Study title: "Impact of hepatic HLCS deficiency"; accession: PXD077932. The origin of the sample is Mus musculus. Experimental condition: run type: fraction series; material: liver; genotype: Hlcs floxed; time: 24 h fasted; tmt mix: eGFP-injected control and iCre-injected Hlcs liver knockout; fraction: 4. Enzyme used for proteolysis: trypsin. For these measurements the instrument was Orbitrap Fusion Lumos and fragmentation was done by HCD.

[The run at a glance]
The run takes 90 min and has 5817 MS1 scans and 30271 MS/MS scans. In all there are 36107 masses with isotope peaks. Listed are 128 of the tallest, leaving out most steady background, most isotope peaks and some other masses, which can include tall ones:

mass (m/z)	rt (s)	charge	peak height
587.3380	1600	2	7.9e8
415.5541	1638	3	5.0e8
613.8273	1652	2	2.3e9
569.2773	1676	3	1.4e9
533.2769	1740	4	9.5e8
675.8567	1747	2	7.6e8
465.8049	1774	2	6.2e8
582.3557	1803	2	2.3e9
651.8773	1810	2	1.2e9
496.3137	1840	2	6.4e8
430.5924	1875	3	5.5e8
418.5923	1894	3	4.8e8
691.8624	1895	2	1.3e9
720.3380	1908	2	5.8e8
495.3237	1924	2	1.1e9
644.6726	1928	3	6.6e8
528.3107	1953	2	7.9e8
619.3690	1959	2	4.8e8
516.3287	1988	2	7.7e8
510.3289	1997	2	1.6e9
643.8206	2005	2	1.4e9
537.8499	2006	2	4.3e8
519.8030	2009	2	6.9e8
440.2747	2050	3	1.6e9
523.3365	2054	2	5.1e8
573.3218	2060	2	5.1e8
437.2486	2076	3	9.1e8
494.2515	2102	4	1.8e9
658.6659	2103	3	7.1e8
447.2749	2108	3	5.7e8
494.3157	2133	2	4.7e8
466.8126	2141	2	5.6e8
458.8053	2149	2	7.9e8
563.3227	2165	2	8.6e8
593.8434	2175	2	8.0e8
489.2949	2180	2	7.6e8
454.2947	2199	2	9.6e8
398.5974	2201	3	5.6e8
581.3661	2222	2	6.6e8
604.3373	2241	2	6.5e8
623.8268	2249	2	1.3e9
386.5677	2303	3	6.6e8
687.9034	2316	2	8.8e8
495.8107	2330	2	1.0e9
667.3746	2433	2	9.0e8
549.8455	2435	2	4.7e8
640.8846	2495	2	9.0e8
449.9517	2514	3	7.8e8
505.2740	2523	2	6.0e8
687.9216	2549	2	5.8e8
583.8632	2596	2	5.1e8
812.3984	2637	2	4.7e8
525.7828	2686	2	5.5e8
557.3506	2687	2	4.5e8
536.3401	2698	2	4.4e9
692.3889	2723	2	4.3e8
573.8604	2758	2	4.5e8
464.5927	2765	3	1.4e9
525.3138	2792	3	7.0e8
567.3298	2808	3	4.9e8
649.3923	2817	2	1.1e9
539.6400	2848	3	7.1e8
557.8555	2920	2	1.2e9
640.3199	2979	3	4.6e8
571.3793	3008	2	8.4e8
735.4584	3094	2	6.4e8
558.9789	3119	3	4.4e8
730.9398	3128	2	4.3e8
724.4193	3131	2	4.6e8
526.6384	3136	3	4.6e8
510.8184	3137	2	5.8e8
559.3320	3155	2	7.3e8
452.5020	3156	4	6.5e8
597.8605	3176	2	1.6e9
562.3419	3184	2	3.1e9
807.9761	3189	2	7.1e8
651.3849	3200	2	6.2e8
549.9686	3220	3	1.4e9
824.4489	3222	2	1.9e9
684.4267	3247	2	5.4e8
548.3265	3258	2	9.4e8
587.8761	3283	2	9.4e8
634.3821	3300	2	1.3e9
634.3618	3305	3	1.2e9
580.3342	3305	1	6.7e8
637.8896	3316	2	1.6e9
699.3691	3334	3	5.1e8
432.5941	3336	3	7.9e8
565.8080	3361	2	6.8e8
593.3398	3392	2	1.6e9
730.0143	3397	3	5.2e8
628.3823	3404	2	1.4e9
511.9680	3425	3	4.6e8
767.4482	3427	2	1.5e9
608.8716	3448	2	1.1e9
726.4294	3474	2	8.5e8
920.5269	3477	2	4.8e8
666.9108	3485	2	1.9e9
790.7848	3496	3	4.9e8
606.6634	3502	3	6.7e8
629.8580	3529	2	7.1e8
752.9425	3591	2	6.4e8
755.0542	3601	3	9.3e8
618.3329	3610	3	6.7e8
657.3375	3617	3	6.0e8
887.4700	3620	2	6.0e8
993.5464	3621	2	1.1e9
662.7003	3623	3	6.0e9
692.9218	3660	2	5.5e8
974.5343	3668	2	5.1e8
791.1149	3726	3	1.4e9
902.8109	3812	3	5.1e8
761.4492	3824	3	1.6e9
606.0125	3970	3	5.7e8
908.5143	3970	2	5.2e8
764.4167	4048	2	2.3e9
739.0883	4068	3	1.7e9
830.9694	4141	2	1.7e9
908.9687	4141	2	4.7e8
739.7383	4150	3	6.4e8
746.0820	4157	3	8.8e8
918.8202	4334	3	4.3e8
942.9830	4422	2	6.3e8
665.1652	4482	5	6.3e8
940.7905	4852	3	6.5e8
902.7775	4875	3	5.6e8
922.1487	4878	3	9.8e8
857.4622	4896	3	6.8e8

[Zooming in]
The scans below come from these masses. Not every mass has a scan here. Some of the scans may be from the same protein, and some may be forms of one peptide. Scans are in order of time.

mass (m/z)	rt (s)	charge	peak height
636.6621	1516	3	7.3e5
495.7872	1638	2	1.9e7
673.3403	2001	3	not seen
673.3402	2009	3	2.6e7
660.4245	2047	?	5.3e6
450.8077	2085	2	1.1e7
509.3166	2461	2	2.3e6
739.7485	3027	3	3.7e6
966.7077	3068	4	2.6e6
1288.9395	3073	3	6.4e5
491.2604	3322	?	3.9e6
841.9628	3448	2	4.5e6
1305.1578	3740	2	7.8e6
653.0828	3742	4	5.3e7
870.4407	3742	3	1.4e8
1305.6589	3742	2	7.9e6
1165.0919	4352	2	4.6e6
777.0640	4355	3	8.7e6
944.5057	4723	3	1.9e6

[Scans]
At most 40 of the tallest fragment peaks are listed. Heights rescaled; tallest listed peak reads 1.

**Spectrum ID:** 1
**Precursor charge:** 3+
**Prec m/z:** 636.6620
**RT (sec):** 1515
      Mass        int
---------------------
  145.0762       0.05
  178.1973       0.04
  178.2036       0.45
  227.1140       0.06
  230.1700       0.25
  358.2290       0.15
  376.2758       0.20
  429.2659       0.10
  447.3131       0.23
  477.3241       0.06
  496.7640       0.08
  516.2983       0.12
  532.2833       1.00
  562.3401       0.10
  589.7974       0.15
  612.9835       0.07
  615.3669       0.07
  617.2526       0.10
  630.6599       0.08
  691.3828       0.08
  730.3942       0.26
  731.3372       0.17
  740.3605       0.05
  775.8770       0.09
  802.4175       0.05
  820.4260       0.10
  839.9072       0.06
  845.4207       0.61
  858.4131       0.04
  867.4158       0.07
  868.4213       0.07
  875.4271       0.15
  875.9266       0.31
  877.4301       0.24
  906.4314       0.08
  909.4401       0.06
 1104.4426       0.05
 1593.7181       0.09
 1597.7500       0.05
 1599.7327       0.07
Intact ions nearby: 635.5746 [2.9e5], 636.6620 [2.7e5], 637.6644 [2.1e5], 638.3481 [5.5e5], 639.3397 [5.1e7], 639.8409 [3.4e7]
Ion assignments: 447.31 (y2) | 562.34 (y3) | 691.38 (y4) | 820.43 (y5) | 532.28 (y7 2+) | 589.80 (y8 2+) | 740.36 (y11 2+) | 775.88 (y12 2+) | 358.23 (b1) | 429.27 (b2) | 516.30 (b3) | 615.37 (b4) | 730.39 (b5) | 845.42 (b6) | 731.34 (b11 2+) | 802.42 (y5-H2O) | 630.66 (prec-H2O 3+) | 230.17 (tag ion)
Ranking: {"(tmt)-QASVDDSREEDK(tmt)A": 0.99}
Source protein: Protein phosphatase Slingshot homolog 3 (Ssh3, Q8K330)

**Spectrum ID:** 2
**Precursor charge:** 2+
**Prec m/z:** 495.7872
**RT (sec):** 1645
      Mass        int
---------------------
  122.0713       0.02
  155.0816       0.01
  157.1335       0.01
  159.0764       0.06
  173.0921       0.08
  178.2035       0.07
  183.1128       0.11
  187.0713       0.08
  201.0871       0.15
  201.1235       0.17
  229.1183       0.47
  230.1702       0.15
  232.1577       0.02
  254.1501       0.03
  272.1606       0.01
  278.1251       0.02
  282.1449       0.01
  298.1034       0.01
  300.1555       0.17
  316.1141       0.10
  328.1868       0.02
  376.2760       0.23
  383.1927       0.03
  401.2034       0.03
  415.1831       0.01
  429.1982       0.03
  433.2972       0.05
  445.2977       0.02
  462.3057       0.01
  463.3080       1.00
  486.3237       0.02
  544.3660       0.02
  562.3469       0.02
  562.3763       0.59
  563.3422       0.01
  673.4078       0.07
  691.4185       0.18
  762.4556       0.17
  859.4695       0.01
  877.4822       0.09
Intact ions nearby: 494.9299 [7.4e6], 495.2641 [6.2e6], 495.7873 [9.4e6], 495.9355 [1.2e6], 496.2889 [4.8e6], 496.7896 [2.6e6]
Ion assignments: 376.28 (y1) | 463.31 (y2) | 562.38 (y3) | 691.42 (y4) | 762.46 (y5) | 877.48 (y6) | 229.12 (b2) | 300.16 (b3) | 429.20 (b4) | 445.30 (y2-H2O) | 544.37 (y3-H2O) | 673.41 (y4-H2O) | 859.47 (y6-H2O) | 282.14 (b3-H2O) | 201.12 (a2) | 272.16 (a3) | 401.20 (a4) | 159.08 (int DA-CO) | 173.09 (int AE-CO) | 187.07 (int DA) | 201.09 (int AE) | 298.10 (int DAE-H2O) | 316.11 (int DAE) | 415.18 (int DAEV) | 230.17 (tag ion)
Ranking: {"LDAEVSK(tmt)": 0.99}
Source protein: Catenin alpha-1 (Ctnna1, P26231)

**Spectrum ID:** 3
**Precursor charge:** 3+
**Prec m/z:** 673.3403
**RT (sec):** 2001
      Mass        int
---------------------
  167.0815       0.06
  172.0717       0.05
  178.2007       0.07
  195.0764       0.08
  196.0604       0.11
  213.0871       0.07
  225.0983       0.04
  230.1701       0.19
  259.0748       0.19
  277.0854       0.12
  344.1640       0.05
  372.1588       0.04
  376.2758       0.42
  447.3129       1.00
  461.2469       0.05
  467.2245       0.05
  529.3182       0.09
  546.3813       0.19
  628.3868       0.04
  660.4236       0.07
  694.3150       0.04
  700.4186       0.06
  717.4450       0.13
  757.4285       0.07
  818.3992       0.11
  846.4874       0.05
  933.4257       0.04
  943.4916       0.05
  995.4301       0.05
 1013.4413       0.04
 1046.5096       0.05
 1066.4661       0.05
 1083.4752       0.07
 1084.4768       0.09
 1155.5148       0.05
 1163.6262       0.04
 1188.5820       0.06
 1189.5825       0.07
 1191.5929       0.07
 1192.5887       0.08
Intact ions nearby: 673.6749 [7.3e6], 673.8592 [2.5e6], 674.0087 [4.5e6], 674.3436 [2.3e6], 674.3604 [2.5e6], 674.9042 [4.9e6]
Ion assignments: 376.28 (y1) | 447.31 (y2) | 546.38 (y3) | 660.42 (y4) | 717.45 (y5) | 846.49 (y6) | 277.09 (b2) | 700.42 (y5-NH3) | 213.09 (b2-CH4SO) | 259.07 (b2-H2O) | 372.16 (b3-H2O) | 1083.48 (b10-H2O) | 172.07 (int GN) | 225.10 (int HS) | 467.22 (int SELH) | 230.17 (tag ion)
Ranking: {"EM(ox)ISELHSSAAEGNVAK(tmt)": 0.90}
Source protein: NAD-capped RNA hydrolase NUDT12 (Nudt12, Q9DCN1)

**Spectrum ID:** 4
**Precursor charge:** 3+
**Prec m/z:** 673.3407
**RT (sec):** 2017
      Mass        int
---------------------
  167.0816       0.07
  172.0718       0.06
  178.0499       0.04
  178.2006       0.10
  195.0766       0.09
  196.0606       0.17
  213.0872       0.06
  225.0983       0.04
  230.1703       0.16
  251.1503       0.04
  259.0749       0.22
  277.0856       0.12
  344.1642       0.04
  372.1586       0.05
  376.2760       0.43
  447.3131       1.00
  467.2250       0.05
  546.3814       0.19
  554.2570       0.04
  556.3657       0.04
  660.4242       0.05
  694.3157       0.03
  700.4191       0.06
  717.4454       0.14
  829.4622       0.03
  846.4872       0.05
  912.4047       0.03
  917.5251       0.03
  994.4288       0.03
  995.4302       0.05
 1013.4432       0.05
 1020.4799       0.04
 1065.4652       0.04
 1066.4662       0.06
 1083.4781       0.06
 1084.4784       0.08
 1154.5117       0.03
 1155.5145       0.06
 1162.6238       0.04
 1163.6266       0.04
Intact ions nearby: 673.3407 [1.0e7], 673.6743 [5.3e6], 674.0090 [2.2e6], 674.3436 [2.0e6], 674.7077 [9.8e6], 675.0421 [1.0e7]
The same precursor as scan 3 and at about the same time. Shared peaks include that scan's b2, y1, y2, y3, y4, y5 and y6.
Ion assignments: 376.28 (y1) | 447.31 (y2) | 546.38 (y3) | 660.42 (y4) | 717.45 (y5) | 846.49 (y6) | 917.53 (y7) | 1162.62 (y10) | 277.09 (b2) | 700.42 (y5-NH3) | 829.46 (y6-NH3) | 213.09 (b2-CH4SO) | 259.07 (b2-H2O) | 372.16 (b3-H2O) | 1083.48 (b10-H2O) | 1154.51 (b11-H2O) | 172.07 (int GN) | 225.10 (int HS) | 251.15 (int LH) | 467.23 (int SELH) | 230.17 (tag ion) | 1084.48 (b10-H2O 13C) | 1163.63 (y10 13C)
Ranking: {"EM(ox)ISELHSSAAEGNVAK(tmt)": 0.99}
Source protein: NAD-capped RNA hydrolase NUDT12 (Nudt12, Q9DCN1)

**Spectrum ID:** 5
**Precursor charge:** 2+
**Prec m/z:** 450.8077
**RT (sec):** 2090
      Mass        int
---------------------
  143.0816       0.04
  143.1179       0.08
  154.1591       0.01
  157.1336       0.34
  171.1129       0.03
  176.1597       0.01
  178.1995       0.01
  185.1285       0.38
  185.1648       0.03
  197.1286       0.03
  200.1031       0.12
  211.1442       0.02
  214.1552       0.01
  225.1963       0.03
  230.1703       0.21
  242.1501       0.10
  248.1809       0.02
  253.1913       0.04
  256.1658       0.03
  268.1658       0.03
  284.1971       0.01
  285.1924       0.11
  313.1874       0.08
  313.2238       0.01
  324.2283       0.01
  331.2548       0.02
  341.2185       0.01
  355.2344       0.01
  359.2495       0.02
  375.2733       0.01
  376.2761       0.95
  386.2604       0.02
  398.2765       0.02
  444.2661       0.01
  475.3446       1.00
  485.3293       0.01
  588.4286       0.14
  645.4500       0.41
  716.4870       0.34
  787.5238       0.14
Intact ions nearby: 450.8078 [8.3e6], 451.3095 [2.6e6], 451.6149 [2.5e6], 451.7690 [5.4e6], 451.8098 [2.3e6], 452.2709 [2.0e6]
Ion assignments: 376.28 (y1) | 475.34 (y2) | 588.43 (y3) | 645.45 (y4) | 716.49 (y5) | 787.52 (y6) | 185.13 (b2) | 256.17 (b3) | 313.19 (b4) | 359.25 (y1-NH3) | 157.13 (a2) | 285.19 (a4) | 143.08 (int AA) | 143.12 (int GL-CO) | 171.11 (int GL) | 200.10 (int AAG) | 242.15 (int AGL) | 341.22 (int AGLV) | 230.17 (tag ion)
Ranking: {"IAAGLVK(tmt)": 0.99}
Source protein: Aldo-keto reductase family 1, member C19 (Akr1c19, G3X9Y6)

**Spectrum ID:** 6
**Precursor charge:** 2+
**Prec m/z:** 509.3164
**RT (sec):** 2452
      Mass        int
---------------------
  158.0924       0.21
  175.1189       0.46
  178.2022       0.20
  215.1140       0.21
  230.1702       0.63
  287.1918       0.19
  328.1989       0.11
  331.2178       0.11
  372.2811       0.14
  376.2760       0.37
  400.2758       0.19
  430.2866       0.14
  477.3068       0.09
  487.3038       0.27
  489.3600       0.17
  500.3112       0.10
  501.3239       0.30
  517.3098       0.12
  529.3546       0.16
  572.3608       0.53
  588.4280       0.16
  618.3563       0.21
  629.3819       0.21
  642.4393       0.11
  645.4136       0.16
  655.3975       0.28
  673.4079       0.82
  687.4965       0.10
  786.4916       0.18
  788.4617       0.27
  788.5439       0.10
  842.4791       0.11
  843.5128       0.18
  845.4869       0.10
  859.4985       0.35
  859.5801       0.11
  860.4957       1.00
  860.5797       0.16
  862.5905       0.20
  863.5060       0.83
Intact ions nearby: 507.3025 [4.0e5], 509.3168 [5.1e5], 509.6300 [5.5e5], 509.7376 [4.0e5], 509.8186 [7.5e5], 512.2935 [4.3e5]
Ion assignments: 175.12 (y1) | 517.31 (y5) | 618.36 (y6) | 287.19 (b1) | 400.28 (b2) | 501.32 (b3) | 572.36 (b4) | 673.41 (b5) | 786.49 (b6) | 843.51 (b7) | 158.09 (y1-NH3) | 215.11 (y2-NH3) | 328.20 (y3-NH3) | 655.40 (b5-H2O) | 372.28 (a2) | 645.41 (a5) | 500.31 (prec-H2O 2+) | 230.17 (tag ion)
Ranking: {"(tmt)-GLTATLGR": 0.99}
Source protein: Mitochondrial 2-oxodicarboxylate carrier (Slc25a21, Q8BZ09)

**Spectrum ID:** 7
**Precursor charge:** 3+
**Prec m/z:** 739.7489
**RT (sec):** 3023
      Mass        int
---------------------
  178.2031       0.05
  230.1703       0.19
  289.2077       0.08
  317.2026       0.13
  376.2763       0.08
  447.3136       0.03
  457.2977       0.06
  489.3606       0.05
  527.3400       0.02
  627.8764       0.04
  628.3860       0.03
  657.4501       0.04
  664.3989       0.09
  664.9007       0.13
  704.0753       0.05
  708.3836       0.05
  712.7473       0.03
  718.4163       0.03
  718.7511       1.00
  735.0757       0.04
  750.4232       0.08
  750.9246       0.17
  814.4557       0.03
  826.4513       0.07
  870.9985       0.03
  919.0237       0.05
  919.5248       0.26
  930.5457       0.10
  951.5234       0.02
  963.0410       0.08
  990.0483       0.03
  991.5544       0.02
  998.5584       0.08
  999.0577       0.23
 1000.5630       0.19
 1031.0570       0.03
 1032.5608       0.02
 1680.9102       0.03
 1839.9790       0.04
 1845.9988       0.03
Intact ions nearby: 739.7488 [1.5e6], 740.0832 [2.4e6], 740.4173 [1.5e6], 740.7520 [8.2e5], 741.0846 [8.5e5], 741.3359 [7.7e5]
Ion assignments: 376.28 (y1) | 489.36 (y2) | 930.55 (y6) | 664.40 (y9 2+) | 317.20 (b1) | 527.34 (b3) | 628.39 (b4) | 826.45 (b6-CH4SO) | 289.21 (a1) | 718.42 (prec-CH4SO 3+) | 230.17 (tag ion) | 664.90 (y9 2+ 13C)
Ranking: {"(tmt)-SPLTM(ox)DQIRPNTELK(tmt)": 0.99}
Source protein: Ubiquitin conjugation factor E4 A (Ube4a, E9Q735)

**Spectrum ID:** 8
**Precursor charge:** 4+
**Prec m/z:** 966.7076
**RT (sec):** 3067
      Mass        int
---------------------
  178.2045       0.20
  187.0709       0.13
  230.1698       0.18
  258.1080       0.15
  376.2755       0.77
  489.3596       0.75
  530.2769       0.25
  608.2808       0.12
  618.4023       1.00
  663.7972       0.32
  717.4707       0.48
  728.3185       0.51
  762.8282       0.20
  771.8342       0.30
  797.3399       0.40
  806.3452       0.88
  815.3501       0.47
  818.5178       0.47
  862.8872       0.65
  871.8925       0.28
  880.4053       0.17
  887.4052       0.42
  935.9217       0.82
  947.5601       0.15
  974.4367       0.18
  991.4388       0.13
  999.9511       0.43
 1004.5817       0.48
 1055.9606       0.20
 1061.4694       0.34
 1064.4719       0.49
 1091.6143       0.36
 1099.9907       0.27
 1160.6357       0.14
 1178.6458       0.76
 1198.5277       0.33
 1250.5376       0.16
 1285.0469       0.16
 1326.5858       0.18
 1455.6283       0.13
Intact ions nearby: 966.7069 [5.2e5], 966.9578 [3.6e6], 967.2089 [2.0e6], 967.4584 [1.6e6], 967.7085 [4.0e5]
Ion assignments: 376.28 (y1) | 489.36 (y2) | 618.40 (y3) | 717.47 (y4) | 818.52 (y5) | 947.56 (y6) | 1004.58 (y7) | 1091.61 (y8) | 1178.65 (y9) | 530.28 (b3) | 887.41 (b6) | 974.44 (b7) | 1061.47 (b8) | 1198.53 (b9) | 1326.59 (b10) | 663.80 (b10 2+) | 1455.63 (b11) | 728.32 (b11 2+) | 771.83 (b12 2+) | 815.35 (b13 2+) | 871.89 (b14 2+) | 935.92 (b15 2+) | 999.95 (b16 2+) | 1064.47 (b17 2+) | 1099.99 (b18 2+) | 1250.54 (b21 2+) | 1160.64 (y9-H2O) | 762.83 (b12-H2O 2+) | 806.35 (b13-H2O 2+) | 862.89 (b14-H2O 2+) | 991.44 (b16-NH3 2+) | 1055.96 (b17-NH3 2+) | 1285.05 (b22-H2O 2+) | 187.07 (int GE) | 258.11 (int QE) | 230.17 (tag ion)
Ranking: {"(tmt)-GQDNQDSSHQESSLQQEAGEDSVSSGETVELK(tmt)": 0.99}
Source protein: Oxidation resistance protein 1 (Oxr1, Q4KMM3)

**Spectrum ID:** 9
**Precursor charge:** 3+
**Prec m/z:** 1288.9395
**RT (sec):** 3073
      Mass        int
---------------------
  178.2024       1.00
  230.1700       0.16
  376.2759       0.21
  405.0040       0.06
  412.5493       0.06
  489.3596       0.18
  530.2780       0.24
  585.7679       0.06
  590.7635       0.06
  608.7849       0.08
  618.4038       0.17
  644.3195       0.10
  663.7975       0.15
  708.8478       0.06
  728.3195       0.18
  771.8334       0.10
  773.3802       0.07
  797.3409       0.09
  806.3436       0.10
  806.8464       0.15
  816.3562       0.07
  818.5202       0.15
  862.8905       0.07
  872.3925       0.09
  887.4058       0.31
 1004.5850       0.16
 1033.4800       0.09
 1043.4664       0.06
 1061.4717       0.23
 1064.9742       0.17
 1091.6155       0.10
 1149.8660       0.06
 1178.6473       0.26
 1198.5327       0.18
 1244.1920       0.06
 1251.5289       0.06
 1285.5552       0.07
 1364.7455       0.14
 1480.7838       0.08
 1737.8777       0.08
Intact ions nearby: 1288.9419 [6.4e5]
Ion assignments: 376.28 (y1) | 489.36 (y2) | 618.40 (y3) | 818.52 (y5) | 1004.59 (y7) | 1091.62 (y8) | 1178.65 (y9) | 1364.75 (y11) | 530.28 (b3) | 644.32 (b4) | 887.41 (b6) | 1061.47 (b8) | 1198.53 (b9) | 663.80 (b10 2+) | 728.32 (b11 2+) | 771.83 (b12 2+) | 1043.47 (b8-H2O) | 590.76 (b9-H2O 2+) | 806.34 (b13-H2O 2+) | 862.89 (b14-H2O 2+) | 1033.48 (a8) | 230.17 (tag ion) | 806.85 (b13-H2O 2+ 13C)
Ranking: {"(tmt)-GQDNQDSSHQESSLQQEAGEDSVSSGETVELK(tmt) via the M+1 peak": 0.80, "(tmt)-GQDNQDSSHQESSLQQ(deam)EAGEDSVSSGETVELK(tmt)": 0.10, "(tmt)-GQDNQDSSHQESSLQ(deam)QEAGEDSVSSGETVELK(tmt)": 0.10}
A deamidated peptide is hard to tell from a heavier isotope of the unmodified one.
Source protein: Oxidation resistance protein 1 (Oxr1, Q4KMM3)

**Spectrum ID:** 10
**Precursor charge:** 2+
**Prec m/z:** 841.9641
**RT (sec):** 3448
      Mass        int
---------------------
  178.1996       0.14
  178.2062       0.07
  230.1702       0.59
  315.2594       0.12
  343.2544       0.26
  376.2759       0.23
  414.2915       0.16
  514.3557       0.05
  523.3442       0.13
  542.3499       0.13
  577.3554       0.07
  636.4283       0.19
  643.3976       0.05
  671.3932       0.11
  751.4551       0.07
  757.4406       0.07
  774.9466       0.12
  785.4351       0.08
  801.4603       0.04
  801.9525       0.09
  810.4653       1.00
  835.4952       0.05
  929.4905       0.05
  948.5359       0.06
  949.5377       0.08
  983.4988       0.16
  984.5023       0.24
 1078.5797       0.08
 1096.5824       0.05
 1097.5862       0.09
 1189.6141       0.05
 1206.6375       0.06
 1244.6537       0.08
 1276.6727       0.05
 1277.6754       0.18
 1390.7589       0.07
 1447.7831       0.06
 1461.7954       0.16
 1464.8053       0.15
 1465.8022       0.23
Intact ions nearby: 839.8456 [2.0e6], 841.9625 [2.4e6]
Ion assignments: 376.28 (y1) | 523.34 (y2) | 636.43 (y3) | 751.46 (y4) | 343.25 (b1) | 414.29 (b2) | 542.35 (b3) | 671.39 (b4) | 785.44 (b5) | 948.54 (y6-CH4SO) | 1276.67 (y9-CH4SO) | 983.50 (b7-CH4SO) | 1096.58 (b8-CH4SO) | 315.26 (a1) | 514.36 (a3) | 643.40 (a4) | 757.44 (a5) | 230.17 (tag ion)
Ranking: {"(tmt)-LAQENM(ox)DLFK(tmt)": 0.99}
Source protein: Catenin alpha-1 (Ctnna1, P26231)

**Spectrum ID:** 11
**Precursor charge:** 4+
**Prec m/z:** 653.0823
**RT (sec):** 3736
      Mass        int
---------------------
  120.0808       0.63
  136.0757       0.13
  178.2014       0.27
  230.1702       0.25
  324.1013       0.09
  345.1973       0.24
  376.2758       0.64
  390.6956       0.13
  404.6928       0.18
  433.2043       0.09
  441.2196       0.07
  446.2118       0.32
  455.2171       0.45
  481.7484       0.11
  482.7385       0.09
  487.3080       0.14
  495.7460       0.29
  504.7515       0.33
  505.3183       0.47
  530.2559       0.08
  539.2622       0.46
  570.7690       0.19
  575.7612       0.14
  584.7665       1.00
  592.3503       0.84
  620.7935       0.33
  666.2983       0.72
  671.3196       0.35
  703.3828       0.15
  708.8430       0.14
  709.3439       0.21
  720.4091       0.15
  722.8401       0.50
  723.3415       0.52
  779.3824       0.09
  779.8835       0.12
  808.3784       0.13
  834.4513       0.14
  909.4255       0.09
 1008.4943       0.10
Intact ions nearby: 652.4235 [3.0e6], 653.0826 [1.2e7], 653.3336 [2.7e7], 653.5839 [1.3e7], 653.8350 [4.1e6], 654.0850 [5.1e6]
Ion assignments: 376.28 (y1) | 505.32 (y2) | 592.35 (y3) | 720.41 (y4) | 834.45 (y5) | 345.20 (b1) | 671.32 (b4) | 808.38 (b5) | 404.69 (b5 2+) | 909.43 (b6) | 455.22 (b6 2+) | 1008.49 (b7) | 504.75 (b7 2+) | 584.77 (b8 2+) | 666.30 (b9 2+) | 722.84 (b10 2+) | 779.38 (b11 2+) | 487.31 (y2-H2O) | 703.38 (y4-NH3) | 539.26 (b3-NH3) | 446.21 (b6-H2O 2+) | 495.75 (b7-H2O 2+) | 575.76 (b8-H2O 2+) | 324.10 (int C(cam)Y) | 120.08 (imm. F) | 136.08 (imm. Y) | 230.17 (tag ion) | 723.34 (b10 2+ 13C) | 779.88 (b11 2+ 13C)
Ranking: {"(tmt)-DPNDHTVC(cam)YLLFANQSEK(tmt)": 0.99}
Source protein: NADH-cytochrome b5 reductase 3 (Cyb5r3, Q9DCN2)

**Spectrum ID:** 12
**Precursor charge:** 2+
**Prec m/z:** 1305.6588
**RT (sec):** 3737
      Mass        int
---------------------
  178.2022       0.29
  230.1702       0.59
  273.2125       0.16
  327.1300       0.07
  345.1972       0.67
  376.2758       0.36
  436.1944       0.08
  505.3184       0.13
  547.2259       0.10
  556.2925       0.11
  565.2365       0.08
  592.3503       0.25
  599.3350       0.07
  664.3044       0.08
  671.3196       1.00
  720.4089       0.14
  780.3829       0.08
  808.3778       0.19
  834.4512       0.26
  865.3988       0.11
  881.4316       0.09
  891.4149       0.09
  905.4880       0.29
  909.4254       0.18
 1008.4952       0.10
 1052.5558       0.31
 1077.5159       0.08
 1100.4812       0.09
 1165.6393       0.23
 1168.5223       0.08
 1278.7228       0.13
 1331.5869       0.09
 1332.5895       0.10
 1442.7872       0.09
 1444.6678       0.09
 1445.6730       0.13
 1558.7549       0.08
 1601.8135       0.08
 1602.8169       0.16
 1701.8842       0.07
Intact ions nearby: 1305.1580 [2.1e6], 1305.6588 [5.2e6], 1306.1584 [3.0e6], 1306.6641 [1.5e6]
Ion assignments: 376.28 (y1) | 505.32 (y2) | 592.35 (y3) | 720.41 (y4) | 834.45 (y5) | 905.49 (y6) | 1052.56 (y7) | 1165.64 (y8) | 1278.72 (y9) | 1601.81 (y11) | 345.20 (b1) | 556.29 (b3) | 671.32 (b4) | 808.38 (b5) | 909.43 (b6) | 1008.50 (b7) | 1168.52 (b8) | 1331.59 (b9) | 1444.67 (b10) | 891.41 (b6-H2O) | 780.38 (a5) | 881.43 (a6) | 327.13 (int PND) | 565.24 (int PNDHT) | 664.30 (int PNDHTV) | 230.17 (tag ion) | 1332.59 (b9 13C) | 1445.67 (b10 13C) | 1602.82 (y11 13C)
Ranking: {"(tmt)-DPNDHTVC(cam)YLLFANQSEK(tmt) via the M+1 peak": 0.99}
Source protein: NADH-cytochrome b5 reductase 3 (Cyb5r3, Q9DCN2)

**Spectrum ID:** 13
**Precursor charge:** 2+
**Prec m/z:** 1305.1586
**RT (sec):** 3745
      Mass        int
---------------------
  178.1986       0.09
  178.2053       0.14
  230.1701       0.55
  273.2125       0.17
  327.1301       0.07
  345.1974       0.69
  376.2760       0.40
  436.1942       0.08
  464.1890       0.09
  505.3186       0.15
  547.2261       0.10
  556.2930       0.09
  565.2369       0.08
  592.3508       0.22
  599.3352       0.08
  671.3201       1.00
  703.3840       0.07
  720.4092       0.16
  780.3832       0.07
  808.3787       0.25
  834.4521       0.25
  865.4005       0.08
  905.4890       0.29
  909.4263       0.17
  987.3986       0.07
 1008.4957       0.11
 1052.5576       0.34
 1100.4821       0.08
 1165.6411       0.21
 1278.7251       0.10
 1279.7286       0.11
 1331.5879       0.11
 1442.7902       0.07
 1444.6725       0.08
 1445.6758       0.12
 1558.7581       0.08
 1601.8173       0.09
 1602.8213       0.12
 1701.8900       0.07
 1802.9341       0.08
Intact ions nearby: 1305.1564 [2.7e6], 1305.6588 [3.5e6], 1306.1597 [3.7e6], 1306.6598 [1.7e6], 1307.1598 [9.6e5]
Same neutral mass as scan 11, at another charge and at about the same time. Recurring here: that scan's b5, b6, b7, y1, y2, y3, y4 and y5.
Ion assignments: 376.28 (y1) | 505.32 (y2) | 592.35 (y3) | 720.41 (y4) | 834.45 (y5) | 905.49 (y6) | 1052.56 (y7) | 1165.64 (y8) | 1278.73 (y9) | 1601.82 (y11) | 345.20 (b1) | 556.29 (b3) | 671.32 (b4) | 808.38 (b5) | 909.43 (b6) | 1008.50 (b7) | 1331.59 (b9) | 1444.67 (b10) | 703.38 (y4-NH3) | 780.38 (a5) | 327.13 (int PND) | 464.19 (int PNDH) | 565.24 (int PNDHT) | 230.17 (tag ion) | 1279.73 (y9 13C) | 1445.68 (b10 13C) | 1602.82 (y11 13C)
Ranking: {"(tmt)-DPNDHTVC(cam)YLLFANQSEK(tmt)": 0.99}
Source protein: NADH-cytochrome b5 reductase 3 (Cyb5r3, Q9DCN2)

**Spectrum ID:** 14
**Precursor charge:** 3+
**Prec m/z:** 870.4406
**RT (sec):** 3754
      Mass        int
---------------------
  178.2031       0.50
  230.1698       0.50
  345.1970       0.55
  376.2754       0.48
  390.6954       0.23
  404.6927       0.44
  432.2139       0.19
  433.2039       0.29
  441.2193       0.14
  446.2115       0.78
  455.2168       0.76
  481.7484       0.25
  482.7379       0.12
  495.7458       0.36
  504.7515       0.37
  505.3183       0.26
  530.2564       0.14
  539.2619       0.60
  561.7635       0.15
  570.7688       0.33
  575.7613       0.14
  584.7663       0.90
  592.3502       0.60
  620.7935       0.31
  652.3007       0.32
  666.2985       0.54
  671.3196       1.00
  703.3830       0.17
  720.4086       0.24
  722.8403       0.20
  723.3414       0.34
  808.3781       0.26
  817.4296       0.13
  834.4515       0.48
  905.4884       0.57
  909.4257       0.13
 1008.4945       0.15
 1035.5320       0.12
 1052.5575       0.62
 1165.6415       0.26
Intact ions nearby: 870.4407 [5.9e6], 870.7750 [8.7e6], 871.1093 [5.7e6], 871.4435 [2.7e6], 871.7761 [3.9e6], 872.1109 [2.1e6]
Same neutral mass as scan 11, at another charge and at about the same time. Recurring here: that scan's b8 2+, b9 2+, b10 2+, y1, y2, y3, y4 and y5.
Ion assignments: 376.28 (y1) | 505.32 (y2) | 592.35 (y3) | 720.41 (y4) | 834.45 (y5) | 905.49 (y6) | 1052.56 (y7) | 1165.64 (y8) | 345.20 (b1) | 671.32 (b4) | 808.38 (b5) | 404.69 (b5 2+) | 909.43 (b6) | 455.22 (b6 2+) | 1008.49 (b7) | 504.75 (b7 2+) | 584.77 (b8 2+) | 666.30 (b9 2+) | 722.84 (b10 2+) | 703.38 (y4-NH3) | 817.43 (y5-NH3) | 1035.53 (y7-NH3) | 539.26 (b3-NH3) | 446.21 (b6-H2O 2+) | 495.75 (b7-H2O 2+) | 575.76 (b8-H2O 2+) | 230.17 (tag ion) | 723.34 (b10 2+ 13C)
Ranking: {"(tmt)-DPNDHTVC(cam)YLLFANQSEK(tmt)": 0.99}
Source protein: NADH-cytochrome b5 reductase 3 (Cyb5r3, Q9DCN2)

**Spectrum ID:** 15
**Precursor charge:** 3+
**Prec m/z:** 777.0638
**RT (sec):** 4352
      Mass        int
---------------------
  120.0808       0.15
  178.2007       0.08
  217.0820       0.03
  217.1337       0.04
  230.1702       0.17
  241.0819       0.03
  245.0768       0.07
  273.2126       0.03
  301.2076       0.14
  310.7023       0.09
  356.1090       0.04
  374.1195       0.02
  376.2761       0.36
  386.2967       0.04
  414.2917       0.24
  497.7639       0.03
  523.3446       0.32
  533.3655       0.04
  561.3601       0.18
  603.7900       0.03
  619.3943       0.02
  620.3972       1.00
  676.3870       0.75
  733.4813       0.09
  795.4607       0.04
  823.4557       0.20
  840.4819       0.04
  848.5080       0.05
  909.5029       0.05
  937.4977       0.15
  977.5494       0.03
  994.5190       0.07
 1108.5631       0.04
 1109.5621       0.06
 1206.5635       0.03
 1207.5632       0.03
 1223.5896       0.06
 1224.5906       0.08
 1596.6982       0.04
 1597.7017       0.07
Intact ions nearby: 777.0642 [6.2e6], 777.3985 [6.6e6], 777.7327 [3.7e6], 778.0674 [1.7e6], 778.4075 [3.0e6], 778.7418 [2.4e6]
Ion assignments: 376.28 (y1) | 523.34 (y2) | 620.40 (y3) | 310.70 (y3 2+) | 733.48 (y4) | 848.51 (y5) | 977.55 (y6) | 301.21 (b1) | 414.29 (b2) | 561.36 (b3) | 676.39 (b4) | 823.46 (b5) | 937.50 (b6) | 994.52 (b7) | 1108.56 (b8) | 1223.59 (b9) | 1596.70 (b12) | 1206.56 (b9-NH3) | 273.21 (a1) | 386.30 (a2) | 533.37 (a3) | 795.46 (a5) | 909.50 (a6) | 217.08 (int DE-CO) | 245.08 (int DE) | 356.11 (int DEE-H2O) | 374.12 (int DEE) | 120.08 (imm. F) | 230.17 (tag ion) | 1207.56 (b9-NH3 13C) | 1224.59 (b9 13C) | 1597.70 (b12 13C)
Ranking: {"(tmt)-ALFDFNGNDEEDLPFK(tmt)": 0.99}
Source protein: Adapter molecule crk (Crk, Q64010)

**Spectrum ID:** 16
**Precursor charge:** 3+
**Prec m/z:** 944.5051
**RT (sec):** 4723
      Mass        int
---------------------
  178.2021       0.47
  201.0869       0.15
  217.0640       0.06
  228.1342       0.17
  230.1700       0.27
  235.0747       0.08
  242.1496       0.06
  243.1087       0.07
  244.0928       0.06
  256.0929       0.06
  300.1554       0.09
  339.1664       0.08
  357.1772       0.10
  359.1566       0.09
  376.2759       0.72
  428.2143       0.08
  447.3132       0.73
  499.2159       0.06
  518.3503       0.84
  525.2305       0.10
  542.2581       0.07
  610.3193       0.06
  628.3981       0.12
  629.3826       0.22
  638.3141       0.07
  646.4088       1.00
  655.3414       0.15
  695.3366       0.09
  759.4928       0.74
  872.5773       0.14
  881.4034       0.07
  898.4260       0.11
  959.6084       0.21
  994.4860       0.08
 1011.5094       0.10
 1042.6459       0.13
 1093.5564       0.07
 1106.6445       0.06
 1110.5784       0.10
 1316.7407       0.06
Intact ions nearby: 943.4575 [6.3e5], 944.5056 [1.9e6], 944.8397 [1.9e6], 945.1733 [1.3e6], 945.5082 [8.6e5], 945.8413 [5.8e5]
Ion assignments: 376.28 (y1) | 447.31 (y2) | 518.35 (y3) | 646.41 (y4) | 759.49 (y5) | 872.58 (y6) | 959.61 (y7) | 1106.64 (y8) | 201.09 (b2) | 300.16 (b3) | 428.21 (b4) | 542.26 (b5) | 655.34 (b6) | 898.43 (b9) | 1011.51 (b10) | 1110.58 (b11) | 628.40 (y4-H2O) | 629.38 (y4-NH3) | 1042.65 (y8-CH4SO) | 525.23 (b5-NH3) | 638.31 (b6-NH3) | 695.34 (b7-NH3) | 881.40 (b9-NH3) | 994.49 (b10-NH3) | 1093.56 (b11-NH3) | 217.06 (int M(ox)S-H2O) | 228.13 (int VQ) | 235.07 (int M(ox)S) | 242.15 (int IQ) | 243.11 (int QN) | 244.09 (int GGE) | 339.17 (int EVQ-H2O) | 357.18 (int EVQ) | 359.16 (int SGVD) | 230.17 (tag ion)
Ranking: {"AEVQNLGGELVVSGVDSAM(ox)SLIQAAK(tmt)": 0.99}
Source protein: Catenin alpha-1 (Ctnna1, P26231)

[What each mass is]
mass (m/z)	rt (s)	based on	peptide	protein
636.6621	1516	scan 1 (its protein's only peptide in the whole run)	(tmt)-QASVDDSREEDK(tmt)A	Ssh3 (rests on one peptide)
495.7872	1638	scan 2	LDAEVSK(tmt)	Ctnna1
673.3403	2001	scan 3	EM(ox)ISELHSSAAEGNVAK(tmt)	Nudt12
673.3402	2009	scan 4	EM(ox)ISELHSSAAEGNVAK(tmt)	Nudt12
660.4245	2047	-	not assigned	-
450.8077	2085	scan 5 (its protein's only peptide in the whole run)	IAAGLVK(tmt)	Akr1c19 (rests on one peptide)
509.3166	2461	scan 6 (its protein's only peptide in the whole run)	(tmt)-GLTATLGR	Slc25a21 (rests on one peptide)
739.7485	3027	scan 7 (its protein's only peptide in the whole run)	(tmt)-SPLTM(ox)DQIRPNTELK(tmt)	Ube4a (rests on one peptide)
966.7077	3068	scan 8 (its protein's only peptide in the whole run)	(tmt)-GQDNQDSSHQESSLQQEAGEDSVSSGETVELK(tmt)	Oxr1 (rests on one peptide)
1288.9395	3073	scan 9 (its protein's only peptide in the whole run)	(tmt)-GQDNQDSSHQESSLQQEAGEDSVSSGETVELK(tmt) via the M+1 peak (uncertain)	Oxr1 (rests on one peptide)
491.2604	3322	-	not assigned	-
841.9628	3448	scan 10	(tmt)-LAQENM(ox)DLFK(tmt)	Ctnna1
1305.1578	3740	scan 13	(tmt)-DPNDHTVC(cam)YLLFANQSEK(tmt)	Cyb5r3
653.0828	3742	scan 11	(tmt)-DPNDHTVC(cam)YLLFANQSEK(tmt)	Cyb5r3
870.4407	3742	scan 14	(tmt)-DPNDHTVC(cam)YLLFANQSEK(tmt)	Cyb5r3
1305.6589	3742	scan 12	(tmt)-DPNDHTVC(cam)YLLFANQSEK(tmt) via the M+1 peak	Cyb5r3
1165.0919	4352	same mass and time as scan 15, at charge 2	(tmt)-ALFDFNGNDEEDLPFK(tmt)	Crk
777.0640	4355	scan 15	(tmt)-ALFDFNGNDEEDLPFK(tmt)	Crk
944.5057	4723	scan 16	AEVQNLGGELVVSGVDSAM(ox)SLIQAAK(tmt)	Ctnna1

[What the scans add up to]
- Scans 2, 10 and 16: 3 peptides of Catenin alpha-1 (Ctnna1, P26231). These scans cover residues 479-488, 698-704 and 798-823 of its 906 residues.